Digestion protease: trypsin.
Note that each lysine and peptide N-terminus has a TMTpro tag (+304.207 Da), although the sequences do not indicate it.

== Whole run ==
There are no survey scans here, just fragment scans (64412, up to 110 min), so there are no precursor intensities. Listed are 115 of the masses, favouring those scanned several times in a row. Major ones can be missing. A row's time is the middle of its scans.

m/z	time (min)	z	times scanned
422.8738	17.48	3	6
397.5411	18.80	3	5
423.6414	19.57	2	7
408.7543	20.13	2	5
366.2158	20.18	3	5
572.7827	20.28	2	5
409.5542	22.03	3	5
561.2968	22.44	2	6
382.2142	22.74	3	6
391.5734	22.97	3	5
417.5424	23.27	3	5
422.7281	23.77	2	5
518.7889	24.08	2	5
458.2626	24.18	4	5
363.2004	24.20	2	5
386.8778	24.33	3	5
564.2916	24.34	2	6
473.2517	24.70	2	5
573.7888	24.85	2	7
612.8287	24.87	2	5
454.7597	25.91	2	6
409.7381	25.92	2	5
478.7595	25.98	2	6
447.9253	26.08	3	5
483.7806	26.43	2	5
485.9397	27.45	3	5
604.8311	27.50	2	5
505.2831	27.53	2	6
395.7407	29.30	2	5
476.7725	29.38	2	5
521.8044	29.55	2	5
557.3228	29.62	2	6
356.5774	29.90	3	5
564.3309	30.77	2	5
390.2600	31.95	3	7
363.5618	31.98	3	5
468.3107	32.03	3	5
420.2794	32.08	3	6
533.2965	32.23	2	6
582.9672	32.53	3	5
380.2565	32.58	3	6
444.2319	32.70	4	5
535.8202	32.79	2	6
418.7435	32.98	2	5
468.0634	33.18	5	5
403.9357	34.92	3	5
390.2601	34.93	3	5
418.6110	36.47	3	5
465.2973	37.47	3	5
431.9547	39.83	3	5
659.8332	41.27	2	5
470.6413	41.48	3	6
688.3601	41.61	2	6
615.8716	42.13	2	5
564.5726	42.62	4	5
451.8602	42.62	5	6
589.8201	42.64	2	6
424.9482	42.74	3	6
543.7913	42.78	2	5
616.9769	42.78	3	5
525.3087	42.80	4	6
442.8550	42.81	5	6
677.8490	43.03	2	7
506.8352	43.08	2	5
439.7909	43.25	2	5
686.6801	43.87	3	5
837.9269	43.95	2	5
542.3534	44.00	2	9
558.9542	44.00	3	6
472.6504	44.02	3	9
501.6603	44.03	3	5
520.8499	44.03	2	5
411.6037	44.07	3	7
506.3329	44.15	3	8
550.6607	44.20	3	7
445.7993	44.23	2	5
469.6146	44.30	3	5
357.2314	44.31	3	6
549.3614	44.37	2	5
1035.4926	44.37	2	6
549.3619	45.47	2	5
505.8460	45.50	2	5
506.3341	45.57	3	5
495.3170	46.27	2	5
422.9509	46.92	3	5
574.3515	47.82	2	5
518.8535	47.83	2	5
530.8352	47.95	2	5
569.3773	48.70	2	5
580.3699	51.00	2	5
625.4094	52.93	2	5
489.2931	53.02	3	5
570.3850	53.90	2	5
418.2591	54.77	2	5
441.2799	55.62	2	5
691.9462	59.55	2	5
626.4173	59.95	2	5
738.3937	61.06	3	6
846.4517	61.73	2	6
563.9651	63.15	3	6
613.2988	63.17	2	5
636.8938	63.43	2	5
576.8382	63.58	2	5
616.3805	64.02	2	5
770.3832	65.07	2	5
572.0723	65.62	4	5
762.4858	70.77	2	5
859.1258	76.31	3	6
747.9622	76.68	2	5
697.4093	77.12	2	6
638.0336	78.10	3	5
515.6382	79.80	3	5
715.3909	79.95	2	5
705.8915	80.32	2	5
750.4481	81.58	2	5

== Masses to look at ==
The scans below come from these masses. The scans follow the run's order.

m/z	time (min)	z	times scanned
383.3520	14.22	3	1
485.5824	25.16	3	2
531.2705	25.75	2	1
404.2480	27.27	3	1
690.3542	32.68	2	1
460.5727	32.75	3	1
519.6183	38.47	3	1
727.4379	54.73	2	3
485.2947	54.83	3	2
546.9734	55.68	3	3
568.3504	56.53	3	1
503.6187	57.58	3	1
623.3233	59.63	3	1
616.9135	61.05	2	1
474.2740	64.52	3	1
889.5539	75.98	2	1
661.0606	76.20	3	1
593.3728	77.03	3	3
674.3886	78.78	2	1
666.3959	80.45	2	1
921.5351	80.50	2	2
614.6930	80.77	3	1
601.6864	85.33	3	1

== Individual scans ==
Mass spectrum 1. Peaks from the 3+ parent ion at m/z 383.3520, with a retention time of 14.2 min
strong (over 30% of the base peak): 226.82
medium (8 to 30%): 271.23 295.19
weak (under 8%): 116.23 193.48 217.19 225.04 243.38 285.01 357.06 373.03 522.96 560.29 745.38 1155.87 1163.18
Marked peaks: nothing assigned
Peptide call: unidentified

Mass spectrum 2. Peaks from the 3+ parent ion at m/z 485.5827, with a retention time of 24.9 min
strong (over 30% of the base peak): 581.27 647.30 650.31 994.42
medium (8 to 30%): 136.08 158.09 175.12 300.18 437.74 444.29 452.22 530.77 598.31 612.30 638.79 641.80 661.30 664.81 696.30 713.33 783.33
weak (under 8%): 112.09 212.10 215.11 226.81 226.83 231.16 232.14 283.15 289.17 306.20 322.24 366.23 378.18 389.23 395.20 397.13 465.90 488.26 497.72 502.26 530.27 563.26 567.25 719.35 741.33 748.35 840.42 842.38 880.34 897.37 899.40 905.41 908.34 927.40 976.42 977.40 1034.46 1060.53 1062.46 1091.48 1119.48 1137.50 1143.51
Marked peaks:
- 175.12: y(1) +R
- 232.14: y(2) +G
- 395.20: y(3) +Y
- 452.22: y(4) +G
- 581.27: y(5) +E
- 696.30: y(6) +D
- 783.33: y(7) +S
- 897.37: y(8) +N
- 994.42: y(9) +P
- 497.72: y(9)²⁺
- 231.16: b(1)²⁺ +R
- 437.74: b(5)²⁺
- 502.26: b(6)²⁺ +E
- 1060.53: b(7) +G
- 530.77: b(7)²⁺
- 612.30: b(8)²⁺ +Y
- 158.09: y(1)-NH3
- 215.11: y(2)-NH3
- 378.18: y(3)-NH3
- 563.26: y(5)-H2O
- 880.34: y(8)-NH3
- 976.42: y(9)-H2O
- 977.40: y(9)-NH3
- 212.10: internal-PN
- 112.09: immonium R-NH3
- 136.08: immonium Y
Peptide call: RPNSDEGYGR [confident]

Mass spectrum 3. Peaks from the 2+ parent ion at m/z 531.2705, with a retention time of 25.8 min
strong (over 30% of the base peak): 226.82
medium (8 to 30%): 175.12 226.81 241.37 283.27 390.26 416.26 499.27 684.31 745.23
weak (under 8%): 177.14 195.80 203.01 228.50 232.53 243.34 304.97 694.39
Marked peaks: nothing assigned
Peptide call: none found

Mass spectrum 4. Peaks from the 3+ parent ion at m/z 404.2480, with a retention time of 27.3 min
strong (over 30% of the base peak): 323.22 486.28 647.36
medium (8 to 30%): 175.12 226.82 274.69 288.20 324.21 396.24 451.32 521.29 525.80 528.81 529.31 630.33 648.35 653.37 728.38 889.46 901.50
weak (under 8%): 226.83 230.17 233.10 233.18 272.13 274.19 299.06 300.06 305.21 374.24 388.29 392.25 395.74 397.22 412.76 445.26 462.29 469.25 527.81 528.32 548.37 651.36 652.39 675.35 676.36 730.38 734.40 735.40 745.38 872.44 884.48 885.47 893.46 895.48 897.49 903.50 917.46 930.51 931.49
Marked peaks: nothing assigned
Peptide call: unidentified

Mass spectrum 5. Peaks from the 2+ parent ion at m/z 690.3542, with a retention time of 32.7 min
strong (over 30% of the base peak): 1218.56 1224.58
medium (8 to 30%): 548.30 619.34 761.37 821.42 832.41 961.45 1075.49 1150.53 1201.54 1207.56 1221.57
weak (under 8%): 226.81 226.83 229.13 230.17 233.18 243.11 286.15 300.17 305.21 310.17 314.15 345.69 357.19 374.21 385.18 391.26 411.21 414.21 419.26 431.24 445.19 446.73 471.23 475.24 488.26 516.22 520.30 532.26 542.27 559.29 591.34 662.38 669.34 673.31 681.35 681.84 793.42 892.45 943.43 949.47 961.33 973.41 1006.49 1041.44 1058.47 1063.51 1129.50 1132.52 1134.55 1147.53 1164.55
Marked peaks:
- 374.21: y(4)
- 431.24: y(5) +G
- 488.26: y(6) +G
- 559.29: y(7) +A
- 761.37: y(9) +AM
- 832.41: y(10) +A
- 961.45: y(11) +E
- 419.26: b(1) +N
- 548.30: b(2) +E
- 619.34: b(3) +A
- 821.42: b(5) +AM
- 892.45: b(6) +A
- 949.47: b(7) +G
- 1006.49: b(8) +G
- 1063.51: b(9) +G
- 1134.55: b(10) +A
- 229.13: y(2)-NH3
- 300.17: y(3)-NH3
- 357.19: y(4)-NH3
- 414.21: y(5)-NH3
- 471.23: y(6)-NH3
- 542.27: y(7)-NH3
- 673.31: y(8)-NH3
- 391.26: a(1)
- 520.30: a(2)
- 591.34: a(3)
- 793.42: a(5)
- 681.35: parent-H2O²⁺
- 681.84: parent-NH3²⁺
- 243.11: internal-AGGG
- 305.21: intact tag
Peptide call: NEAAMAGGGAAR [confident]

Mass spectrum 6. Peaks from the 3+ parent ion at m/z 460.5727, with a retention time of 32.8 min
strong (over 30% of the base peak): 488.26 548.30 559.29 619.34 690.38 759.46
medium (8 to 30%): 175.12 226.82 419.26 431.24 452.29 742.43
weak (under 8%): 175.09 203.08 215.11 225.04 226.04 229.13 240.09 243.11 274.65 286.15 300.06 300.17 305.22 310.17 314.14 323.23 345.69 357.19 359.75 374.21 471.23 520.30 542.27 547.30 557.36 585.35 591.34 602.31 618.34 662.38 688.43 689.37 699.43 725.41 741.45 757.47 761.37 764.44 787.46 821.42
The same neutral mass as scan 5, at another charge and at about the same time. Shared peaks include that scan's b(2), b(3), b(5), y(4), y(5), y(6), y(7) and y(9).
Marked peaks:
- 175.12: y(1) +R
- 374.21: y(4) +GAA
- 431.24: y(5) +G
- 488.26: y(6) +G
- 559.29: y(7) +A
- 761.37: y(9) +AM
- 419.26: b(1) +N
- 548.30: b(2) +E
- 619.34: b(3) +A
- 690.38: b(4) +A
- 821.42: b(5) +M
- 229.13: y(2)-NH3
- 300.17: y(3)-NH3
- 357.19: y(4)-NH3
- 471.23: y(6)-NH3
- 542.27: y(7)-NH3
- 602.31: b(3)-NH3
- 520.30: a(2)
- 591.34: a(3)
- 662.38: a(4)
- 175.09: internal-AM-CO
- 203.08: internal-AM
- 243.11: internal-AGGG
- 305.22: intact tag
Peptide call: NEAAMAGGGAAR [confident]

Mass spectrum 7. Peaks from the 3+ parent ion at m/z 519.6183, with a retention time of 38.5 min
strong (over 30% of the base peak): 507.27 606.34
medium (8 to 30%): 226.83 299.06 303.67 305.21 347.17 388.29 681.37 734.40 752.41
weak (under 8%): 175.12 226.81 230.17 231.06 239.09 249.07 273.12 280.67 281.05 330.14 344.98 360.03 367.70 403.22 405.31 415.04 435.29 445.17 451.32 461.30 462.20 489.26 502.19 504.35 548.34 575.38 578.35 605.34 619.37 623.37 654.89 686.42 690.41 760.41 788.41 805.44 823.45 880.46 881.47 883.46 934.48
Marked peaks:
- 249.07: y(2) +DD
- 681.37: y(3) +K
- 752.41: y(4) +A
- 823.45: y(5) +A
- 507.27: b(2) +SD
- 606.34: b(3) +V
- 734.40: b(4) +Q
- 805.44: b(5) +A
- 654.89: b(7)²⁺ +AK
- 231.06: y(2)-H2O
- 367.70: y(4)-H2O²⁺
- 403.22: y(5)-H2O²⁺
- 934.48: y(6)-NH3
- 489.26: b(2)-H2O
- 788.41: b(5)-NH3
- 578.35: a(3)
- 504.35: internal-AK
- 548.34: internal-KD
- 575.38: internal-AAK
- 619.37: internal-AKD
- 690.41: internal-AAKD
- 305.21: intact tag
Peptide call: SDVQAAKDD [confident]

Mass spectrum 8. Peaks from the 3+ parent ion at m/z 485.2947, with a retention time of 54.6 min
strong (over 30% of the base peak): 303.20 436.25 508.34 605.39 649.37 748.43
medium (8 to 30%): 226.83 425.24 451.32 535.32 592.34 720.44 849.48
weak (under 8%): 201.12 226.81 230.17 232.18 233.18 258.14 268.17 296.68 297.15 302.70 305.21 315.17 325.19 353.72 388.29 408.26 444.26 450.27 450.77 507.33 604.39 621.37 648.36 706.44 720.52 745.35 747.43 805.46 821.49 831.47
Marked peaks:
- 451.32: y(1) +K
- 508.34: y(2) +G
- 605.39: y(3) +P
- 303.20: y(3)²⁺
- 706.44: y(4) +T
- 353.72: y(4)²⁺
- 436.25: b(1) +M
- 535.32: b(2) +V
- 592.34: b(3) +G
- 649.37: b(4) +G
- 748.43: b(5) +V
- 849.48: b(6) +T
- 831.47: b(6)-H2O
- 408.26: a(1)
- 507.33: a(2)
- 621.37: a(4)
- 720.44: a(5)
- 821.49: a(6)
- 201.12: internal-VT
- 258.14: internal-GVT
- 315.17: internal-GGVT
- 305.21: intact tag
Peptide call: MVGGVTPGK [confident]

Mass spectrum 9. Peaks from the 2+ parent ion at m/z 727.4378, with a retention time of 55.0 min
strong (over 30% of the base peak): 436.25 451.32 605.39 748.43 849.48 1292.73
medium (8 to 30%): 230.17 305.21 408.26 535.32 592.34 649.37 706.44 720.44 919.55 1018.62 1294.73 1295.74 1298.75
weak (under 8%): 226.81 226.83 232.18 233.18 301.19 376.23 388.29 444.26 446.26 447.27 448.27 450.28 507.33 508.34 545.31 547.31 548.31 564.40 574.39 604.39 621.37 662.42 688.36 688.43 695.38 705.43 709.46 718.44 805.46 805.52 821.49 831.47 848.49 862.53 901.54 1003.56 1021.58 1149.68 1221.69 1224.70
The same neutral mass as scan 8, in a different charge state and at about the same time. The peaks in common include that scan's b(3), b(4), b(5), b(6), y(1), y(2), y(3) and y(4).
Marked peaks:
- 451.32: y(1) +K
- 508.34: y(2) +G
- 605.39: y(3) +P
- 706.44: y(4) +T
- 805.52: y(5) +V
- 862.53: y(6) +G
- 919.55: y(7) +G
- 1018.62: y(8) +V
- 436.25: b(1) +M
- 535.32: b(2) +V
- 592.34: b(3) +G
- 649.37: b(4) +G
- 748.43: b(5) +V
- 849.48: b(6) +T
- 1003.56: b(8) +PG
- 688.43: y(4)-H2O
- 901.54: y(7)-H2O
- 831.47: b(6)-H2O
- 408.26: a(1)
- 507.33: a(2)
- 621.37: a(4)
- 720.44: a(5)
- 718.44: parent-H2O²⁺
- 305.21: intact tag
Peptide call: MVGGVTPGK [confident]

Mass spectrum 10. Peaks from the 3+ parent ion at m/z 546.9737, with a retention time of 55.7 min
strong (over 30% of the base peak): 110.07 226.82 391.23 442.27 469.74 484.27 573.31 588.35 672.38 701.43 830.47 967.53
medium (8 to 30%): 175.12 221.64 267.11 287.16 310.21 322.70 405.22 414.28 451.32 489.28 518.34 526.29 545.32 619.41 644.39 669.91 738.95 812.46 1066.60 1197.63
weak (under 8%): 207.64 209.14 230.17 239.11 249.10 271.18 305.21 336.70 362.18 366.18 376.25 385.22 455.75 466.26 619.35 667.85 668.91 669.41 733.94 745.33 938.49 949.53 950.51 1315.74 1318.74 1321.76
Marked peaks:
- 175.12: y(1) +R
- 489.28: y(4) +SNL
- 588.35: y(5) +V
- 701.43: y(6) +L
- 830.47: y(7) +E
- 967.53: y(8) +H
- 484.27: y(8)²⁺
- 1066.60: y(9) +V
- 1197.63: y(10) +M
- 442.27: b(1) +H
- 221.64: b(1)²⁺
- 573.31: b(2) +M
- 287.16: b(2)²⁺
- 672.38: b(3) +V
- 336.70: b(3)²⁺
- 405.22: b(4)²⁺ +H
- 938.49: b(5) +E
- 469.74: b(5)²⁺
- 526.29: b(6)²⁺ +L
- 271.18: y(2)-NH3
- 385.22: y(3)-NH3
- 812.46: y(7)-H2O
- 950.51: y(8)-NH3
- 667.85: b(9)-NH3²⁺
- 414.28: a(1)
- 545.32: a(2)
- 644.39: a(3)
- 239.11: internal-HE-CO
- 249.10: internal-HE-H2O
- 267.11: internal-HE
- 366.18: internal-VHE
- 110.07: immonium H
- 305.21: intact tag
Peptide call: HMVHELVSNLR [confident]

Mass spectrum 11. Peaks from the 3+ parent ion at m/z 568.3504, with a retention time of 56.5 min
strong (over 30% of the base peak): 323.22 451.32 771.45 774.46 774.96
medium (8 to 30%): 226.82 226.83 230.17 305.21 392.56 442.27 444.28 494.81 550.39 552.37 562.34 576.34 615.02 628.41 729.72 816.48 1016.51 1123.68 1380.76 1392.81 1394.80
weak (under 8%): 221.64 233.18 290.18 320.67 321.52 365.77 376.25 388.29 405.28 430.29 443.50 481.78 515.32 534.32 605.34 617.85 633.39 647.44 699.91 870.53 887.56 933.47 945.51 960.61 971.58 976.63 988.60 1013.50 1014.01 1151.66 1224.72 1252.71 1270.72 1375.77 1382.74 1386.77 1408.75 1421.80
Marked peaks:
- 451.32: y(1) +K
- 552.37: y(2) +T
- 816.48: y(4) +TY
- 945.51: y(5) +E
- 323.22: b(3)²⁺ +RAI
- 887.56: b(5) +LE
- 444.28: b(5)²⁺
- 988.60: b(6) +T
- 494.81: b(6)²⁺
- 1151.66: b(7) +Y
- 576.34: b(7)²⁺
- 1252.71: b(8) +T
- 1224.72: y(8)-H2O
- 515.32: b(2)-NH3
- 628.41: b(3)-NH3
- 870.53: b(5)-NH3
- 971.58: b(6)-NH3
- 617.85: b(8)-H2O²⁺
- 960.61: a(6)
- 1123.68: a(7)
- 562.34: parent-H2O³⁺
- 305.21: intact tag
Peptide call: RAILETYTK [confident]

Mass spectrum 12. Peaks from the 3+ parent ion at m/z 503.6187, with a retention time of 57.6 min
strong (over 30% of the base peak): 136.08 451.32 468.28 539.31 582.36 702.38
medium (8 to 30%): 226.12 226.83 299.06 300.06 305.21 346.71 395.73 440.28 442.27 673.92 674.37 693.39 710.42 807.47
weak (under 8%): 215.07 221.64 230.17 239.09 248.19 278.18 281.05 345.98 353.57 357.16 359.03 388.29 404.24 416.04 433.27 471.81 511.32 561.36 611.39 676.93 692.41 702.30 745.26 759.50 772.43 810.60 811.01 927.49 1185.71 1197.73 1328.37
Marked peaks:
- 451.32: y(1) +K
- 582.36: y(2) +M
- 710.42: y(3) +Q
- 807.47: y(4) +P
- 404.24: y(4)²⁺
- 468.28: b(1) +Y
- 539.31: b(2) +A
- 702.38: b(3) +Y
- 927.49: b(5) +PQ
- 692.41: y(3)-H2O
- 693.39: y(3)-NH3
- 395.73: y(4)-NH3²⁺
- 440.28: a(1)
- 511.32: a(2)
- 226.12: internal-PQ
- 357.16: internal-PQM
- 136.08: immonium Y
- 305.21: intact tag
Peptide call: YAYPQMK [confident]

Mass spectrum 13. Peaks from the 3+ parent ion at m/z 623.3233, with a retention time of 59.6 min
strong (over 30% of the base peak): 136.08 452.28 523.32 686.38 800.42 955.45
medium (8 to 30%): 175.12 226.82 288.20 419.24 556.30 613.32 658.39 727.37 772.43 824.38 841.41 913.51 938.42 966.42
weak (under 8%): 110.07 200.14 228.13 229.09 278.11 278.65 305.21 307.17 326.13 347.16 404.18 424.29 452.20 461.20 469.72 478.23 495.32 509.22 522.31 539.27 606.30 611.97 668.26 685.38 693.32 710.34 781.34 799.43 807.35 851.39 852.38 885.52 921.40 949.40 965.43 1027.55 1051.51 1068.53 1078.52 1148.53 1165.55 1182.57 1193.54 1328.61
Marked peaks:
- 175.12: y(1) +R
- 288.20: y(2) +L
- 419.24: y(3) +M
- 556.30: y(4) +H
- 278.65: y(4)²⁺
- 613.32: y(5) +G
- 307.17: y(5)²⁺
- 727.37: y(6) +N
- 841.41: y(7) +N
- 955.45: y(8) +N
- 478.23: y(8)²⁺
- 1068.53: y(9) +I
- 1182.57: y(10) +N
- 452.28: b(1) +F
- 523.32: b(2) +A
- 686.38: b(3) +Y
- 800.42: b(4) +N
- 913.51: b(5) +I
- 1027.55: b(6) +N
- 539.27: y(4)-NH3
- 710.34: y(6)-NH3
- 824.38: y(7)-NH3
- 938.42: y(8)-NH3
- 469.72: y(8)-NH3²⁺
- 1051.51: y(9)-NH3
- 1165.55: y(10)-NH3
- 1328.61: y(11)-NH3
- 424.29: a(1)
- 495.32: a(2)
- 658.39: a(3)
- 772.43: a(4)
- 885.52: a(5)
- 200.14: internal-NI-CO
- 228.13: internal-NI
- 229.09: internal-NN
- 278.11: internal-YN
- 326.13: internal-GHM
- 110.07: immonium H
- 136.08: immonium Y
- 305.21: intact tag
Peptide call: FAYNINNNGHMLR [confident]

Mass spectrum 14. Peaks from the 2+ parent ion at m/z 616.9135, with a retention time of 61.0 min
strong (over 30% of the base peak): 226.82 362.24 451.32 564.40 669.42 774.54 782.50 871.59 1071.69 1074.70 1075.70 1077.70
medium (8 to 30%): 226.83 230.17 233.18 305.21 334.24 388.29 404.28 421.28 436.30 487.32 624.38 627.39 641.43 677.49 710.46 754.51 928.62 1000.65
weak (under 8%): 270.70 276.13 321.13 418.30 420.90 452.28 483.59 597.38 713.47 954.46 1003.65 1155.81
Marked peaks: nothing assigned
Peptide call: unknown

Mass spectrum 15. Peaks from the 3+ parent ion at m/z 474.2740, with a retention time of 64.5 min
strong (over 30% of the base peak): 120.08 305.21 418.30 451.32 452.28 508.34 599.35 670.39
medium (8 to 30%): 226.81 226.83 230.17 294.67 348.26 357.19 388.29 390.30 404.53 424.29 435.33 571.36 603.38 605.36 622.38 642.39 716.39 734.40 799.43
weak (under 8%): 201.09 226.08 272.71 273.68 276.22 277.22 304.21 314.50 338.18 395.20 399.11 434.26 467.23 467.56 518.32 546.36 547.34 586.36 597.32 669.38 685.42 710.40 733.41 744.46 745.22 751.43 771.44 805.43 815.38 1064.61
Marked peaks:
- 451.32: y(1) +K
- 508.34: y(2) +G
- 622.38: y(3) +N
- 751.43: y(4) +E
- 452.28: b(1) +F
- 599.35: b(2) +F
- 670.39: b(3) +A
- 799.43: b(4) +E
- 605.36: y(3)-NH3
- 733.41: y(4)-H2O
- 734.40: y(4)-NH3
- 805.43: y(5)-NH3
- 424.29: a(1)
- 571.36: a(2)
- 642.39: a(3)
- 771.44: a(4)
- 201.09: internal-AE
- 120.08: immonium F
- 305.21: intact tag
Peptide call: FFAENGK [confident]

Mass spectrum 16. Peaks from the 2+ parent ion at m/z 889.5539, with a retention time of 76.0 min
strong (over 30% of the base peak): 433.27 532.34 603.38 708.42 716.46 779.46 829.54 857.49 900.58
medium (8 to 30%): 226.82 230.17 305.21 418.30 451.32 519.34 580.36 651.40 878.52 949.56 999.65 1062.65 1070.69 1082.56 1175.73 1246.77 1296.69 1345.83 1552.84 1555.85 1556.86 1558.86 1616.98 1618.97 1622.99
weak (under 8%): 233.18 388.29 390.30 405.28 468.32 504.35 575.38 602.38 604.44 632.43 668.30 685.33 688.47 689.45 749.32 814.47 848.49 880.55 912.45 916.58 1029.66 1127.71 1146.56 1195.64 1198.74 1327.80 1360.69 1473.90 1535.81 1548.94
Marked peaks:
- 451.32: y(1) +K
- 580.36: y(2) +E
- 651.40: y(3) +A
- 708.42: y(4) +G
- 779.46: y(5) +A
- 878.52: y(6) +V
- 949.56: y(7) +A
- 1062.65: y(8) +L
- 1175.73: y(9) +I
- 1246.77: y(10) +A
- 1345.83: y(11) +V
- 433.27: b(1) +Q
- 532.34: b(2) +V
- 603.38: b(3) +A
- 716.46: b(4) +I
- 829.54: b(5) +L
- 900.58: b(6) +A
- 999.65: b(7) +V
- 1070.69: b(8) +A
- 1127.71: b(9) +G
- 1198.74: b(10) +A
- 1327.80: b(11) +E
- 405.28: a(1)
- 504.35: a(2)
- 575.38: a(3)
- 688.47: a(4)
- 880.55: parent-H2O²⁺
- 305.21: intact tag
Peptide call: QVAILAVAGAEK [confident]

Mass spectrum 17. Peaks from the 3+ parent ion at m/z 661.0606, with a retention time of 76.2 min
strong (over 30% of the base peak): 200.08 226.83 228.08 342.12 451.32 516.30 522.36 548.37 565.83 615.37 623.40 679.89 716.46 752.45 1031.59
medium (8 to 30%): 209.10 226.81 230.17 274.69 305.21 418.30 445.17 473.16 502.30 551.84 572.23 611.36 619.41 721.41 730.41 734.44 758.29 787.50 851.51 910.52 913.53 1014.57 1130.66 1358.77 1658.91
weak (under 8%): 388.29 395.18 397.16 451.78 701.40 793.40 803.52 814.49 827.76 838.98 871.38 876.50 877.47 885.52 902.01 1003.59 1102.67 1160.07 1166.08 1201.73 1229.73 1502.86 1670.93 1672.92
Marked peaks:
- 451.32: y(1) +K
- 522.36: y(2) +A
- 623.40: y(3) +T
- 752.45: y(4) +E
- 851.51: y(5) +V
- 451.78: b(5)²⁺
- 1031.59: b(6) +E
- 516.30: b(6)²⁺
- 1130.66: b(7) +V
- 565.83: b(7)²⁺
- 1229.73: b(8) +V
- 615.37: b(8)²⁺
- 1358.77: b(9) +E
- 679.89: b(9)²⁺
- 730.41: b(10)²⁺ +T
- 734.44: y(4)-H2O
- 1502.86: y(11)-H2O
- 701.40: b(3)-NH3
- 814.49: b(4)-NH3
- 885.52: b(5)-NH3
- 1014.57: b(6)-NH3
- 721.41: b(10)-H2O²⁺
- 1003.59: a(6)
- 1102.67: a(7)
- 1201.73: a(8)
- 305.21: intact tag
Peptide call: RWALAEVVETAK [confident]

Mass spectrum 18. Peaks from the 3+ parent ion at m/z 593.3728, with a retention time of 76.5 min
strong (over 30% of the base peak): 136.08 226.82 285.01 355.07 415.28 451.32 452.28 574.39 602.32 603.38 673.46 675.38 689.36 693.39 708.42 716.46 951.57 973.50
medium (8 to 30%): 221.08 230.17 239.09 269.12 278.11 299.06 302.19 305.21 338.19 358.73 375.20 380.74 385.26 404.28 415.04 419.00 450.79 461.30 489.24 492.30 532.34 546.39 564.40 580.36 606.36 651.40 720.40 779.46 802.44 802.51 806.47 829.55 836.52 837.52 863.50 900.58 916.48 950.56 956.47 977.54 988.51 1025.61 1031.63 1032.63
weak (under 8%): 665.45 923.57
The same neutral mass as scan 16, in a different charge state and at about the same time. The peaks in common include that scan's b(4), b(5), b(6), y(1), y(2), y(3), y(4) and y(5).
Marked peaks:
- 451.32: y(1) +K
- 580.36: y(2) +E
- 651.40: y(3) +A
- 708.42: y(4) +G
- 779.46: y(5) +A
- 532.34: b(2) +QV
- 603.38: b(3) +A
- 716.46: b(4) +I
- 829.55: b(5) +L
- 900.58: b(6) +A
- 305.21: intact tag
Peptide call: QVAILAVAGAEK [confident]
Likely interfering peptide: FPGSLGNLSINAER, charge 3, m/z 593.66; its peaks: y(3) 375.20, y(4) 489.24, y(5) 602.32, b(3) 606.36, y(6) 689.36, b(4) 693.39, y(7) 802.44, b(5) 806.47, b(6) 863.50, y(8) 916.48, y(9) 973.50, b(7) 977.54

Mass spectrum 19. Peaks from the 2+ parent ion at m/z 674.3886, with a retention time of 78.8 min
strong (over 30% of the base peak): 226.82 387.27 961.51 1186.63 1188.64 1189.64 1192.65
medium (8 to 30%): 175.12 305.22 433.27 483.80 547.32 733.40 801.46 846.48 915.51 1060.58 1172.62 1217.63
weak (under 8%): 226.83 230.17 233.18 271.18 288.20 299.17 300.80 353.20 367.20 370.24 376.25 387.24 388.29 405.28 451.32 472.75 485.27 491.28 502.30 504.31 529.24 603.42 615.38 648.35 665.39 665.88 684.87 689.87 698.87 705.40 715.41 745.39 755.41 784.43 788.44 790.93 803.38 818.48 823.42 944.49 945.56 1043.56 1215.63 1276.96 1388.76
Marked peaks:
- 175.12: y(1) +R
- 288.20: y(2) +I
- 387.27: y(3) +V
- 502.30: y(4) +D
- 615.38: y(5) +L
- 801.46: y(6) +W
- 915.51: y(7) +N
- 433.27: b(1) +Q
- 547.32: b(2) +N
- 733.40: b(3) +W
- 846.48: b(4) +L
- 961.51: b(5) +D
- 1060.58: b(6) +V
- 271.18: y(2)-NH3
- 370.24: y(3)-NH3
- 485.27: y(4)-NH3
- 405.28: a(1)
- 705.40: a(3)
- 818.48: a(4)
- 665.39: parent-H2O²⁺
- 665.88: parent-NH3²⁺
- 529.24: internal-NWLD
- 305.22: intact tag
Peptide call: QNWLDVIR [confident]

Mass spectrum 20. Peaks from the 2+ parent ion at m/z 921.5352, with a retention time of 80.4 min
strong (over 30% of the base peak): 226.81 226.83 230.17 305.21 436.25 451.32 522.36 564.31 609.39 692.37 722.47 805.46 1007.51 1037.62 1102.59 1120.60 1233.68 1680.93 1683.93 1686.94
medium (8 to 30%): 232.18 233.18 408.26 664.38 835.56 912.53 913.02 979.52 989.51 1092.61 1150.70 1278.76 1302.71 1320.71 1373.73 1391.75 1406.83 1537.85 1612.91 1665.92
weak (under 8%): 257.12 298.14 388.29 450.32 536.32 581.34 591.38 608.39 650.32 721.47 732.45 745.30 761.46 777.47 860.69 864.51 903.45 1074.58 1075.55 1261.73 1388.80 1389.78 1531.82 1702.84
Marked peaks:
- 451.32: y(1) +K
- 522.36: y(2) +A
- 609.39: y(3) +S
- 722.47: y(4) +I
- 835.56: y(5) +I
- 1037.62: y(7) +DS
- 1150.70: y(8) +L
- 1278.76: y(9) +Q
- 1406.83: y(10) +Q
- 436.25: b(1) +M
- 564.31: b(2) +Q
- 692.37: b(3) +Q
- 805.46: b(4) +L
- 1007.51: b(6) +DS
- 1120.60: b(7) +I
- 1233.68: b(8) +I
- 1320.71: b(9) +S
- 1391.75: b(10) +A
- 591.38: y(3)-H2O
- 1261.73: y(9)-NH3
- 1388.80: y(10)-H2O
- 1389.78: y(10)-NH3
- 903.45: b(5)-NH3
- 989.51: b(6)-H2O
- 1102.59: b(7)-H2O
- 1302.71: b(9)-H2O
- 1373.73: b(10)-H2O
- 408.26: a(1)
- 536.32: a(2)
- 664.38: a(3)
- 979.52: a(6)
- 1092.61: a(7)
- 912.53: parent-H2O²⁺
- 913.02: parent-NH3²⁺
- 257.12: internal-QQ
- 305.21: intact tag
Peptide call: MQQLDSIISAK [confident]

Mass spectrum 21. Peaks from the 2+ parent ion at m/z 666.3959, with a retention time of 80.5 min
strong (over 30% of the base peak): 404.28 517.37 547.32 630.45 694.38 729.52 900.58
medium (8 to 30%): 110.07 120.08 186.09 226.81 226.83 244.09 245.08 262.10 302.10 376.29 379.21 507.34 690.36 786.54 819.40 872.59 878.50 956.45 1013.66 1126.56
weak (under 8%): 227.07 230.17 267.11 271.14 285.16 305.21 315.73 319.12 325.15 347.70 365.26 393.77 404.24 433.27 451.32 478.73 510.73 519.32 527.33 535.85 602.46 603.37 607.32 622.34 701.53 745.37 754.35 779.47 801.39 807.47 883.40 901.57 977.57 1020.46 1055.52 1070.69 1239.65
Marked peaks:
- 262.10: y(2) +QD
- 319.12: y(3) +G
- 404.28: b(1) +V
- 517.37: b(2) +I
- 630.45: b(3) +L
- 729.52: b(4) +V
- 786.54: b(5) +G
- 900.58: b(6) +N
- 1013.66: b(7) +L
- 1070.69: b(8) +G
- 244.09: y(2)-H2O
- 245.08: y(2)-NH3
- 302.10: y(3)-NH3
- 376.29: a(1)
- 602.46: a(3)
- 701.53: a(4)
- 872.59: a(6)
- 186.09: internal-GQ
- 271.14: internal-VGN
- 285.16: internal-GNL
- 305.21: intact tag
Peptide call: VILVGNLGQD [confident]

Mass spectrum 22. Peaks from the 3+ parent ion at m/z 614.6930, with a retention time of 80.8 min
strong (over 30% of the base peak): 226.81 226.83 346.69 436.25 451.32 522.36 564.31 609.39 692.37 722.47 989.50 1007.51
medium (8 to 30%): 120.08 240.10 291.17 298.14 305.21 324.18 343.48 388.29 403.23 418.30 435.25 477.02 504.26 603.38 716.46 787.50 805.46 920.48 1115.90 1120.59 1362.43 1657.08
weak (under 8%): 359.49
Same neutral mass as scan 20, in a different charge state and at about the same time. Shared peaks include that scan's b(3), b(4), b(6), b(7), y(1), y(2), y(3) and y(4).
Marked peaks:
- 451.32: y(1) +K
- 522.36: y(2) +A
- 609.39: y(3) +S
- 722.47: y(4) +I
- 436.25: b(1) +M
- 564.31: b(2) +Q
- 692.37: b(3) +Q
- 805.46: b(4) +L
- 920.48: b(5) +D
- 1007.51: b(6) +S
- 1120.59: b(7) +I
- 989.50: b(6)-H2O
- 305.21: intact tag
Peptide call: MQQLDSIISAK [confident]

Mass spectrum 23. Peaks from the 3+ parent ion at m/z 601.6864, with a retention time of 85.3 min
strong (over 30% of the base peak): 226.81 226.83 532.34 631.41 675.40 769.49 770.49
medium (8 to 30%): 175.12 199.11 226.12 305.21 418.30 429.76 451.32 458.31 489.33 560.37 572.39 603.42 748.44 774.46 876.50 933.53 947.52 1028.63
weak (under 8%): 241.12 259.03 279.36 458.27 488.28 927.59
Marked peaks:
- 175.12: y(1) +R
- 488.28: y(4) +AEL
- 748.44: y(6) +FL
- 876.50: y(7) +Q
- 947.52: y(8) +A
- 418.30: b(1) +L
- 532.34: b(2) +N
- 631.41: b(3) +V
- 603.42: a(3)
- 305.21: intact tag
Peptide call: LNVPQAQFLAELR [confident]

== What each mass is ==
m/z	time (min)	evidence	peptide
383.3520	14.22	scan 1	unknown
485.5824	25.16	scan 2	RPNSDEGYGR
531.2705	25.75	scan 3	unknown
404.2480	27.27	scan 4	unknown
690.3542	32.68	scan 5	NEAAMAGGGAAR
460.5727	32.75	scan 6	NEAAMAGGGAAR
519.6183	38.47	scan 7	SDVQAAKDD
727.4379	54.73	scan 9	MVGGVTPGK
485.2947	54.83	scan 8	MVGGVTPGK
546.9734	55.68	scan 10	HMVHELVSNLR
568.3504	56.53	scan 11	RAILETYTK
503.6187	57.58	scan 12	YAYPQMK
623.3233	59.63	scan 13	FAYNINNNGHMLR
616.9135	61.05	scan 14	unknown
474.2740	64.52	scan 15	FFAENGK
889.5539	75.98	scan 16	QVAILAVAGAEK
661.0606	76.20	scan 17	RWALAEVVETAK
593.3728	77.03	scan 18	QVAILAVAGAEK
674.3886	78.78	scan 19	QNWLDVIR
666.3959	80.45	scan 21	VILVGNLGQD
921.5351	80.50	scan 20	MQQLDSIISAK
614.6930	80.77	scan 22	MQQLDSIISAK
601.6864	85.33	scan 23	LNVPQAQFLAELR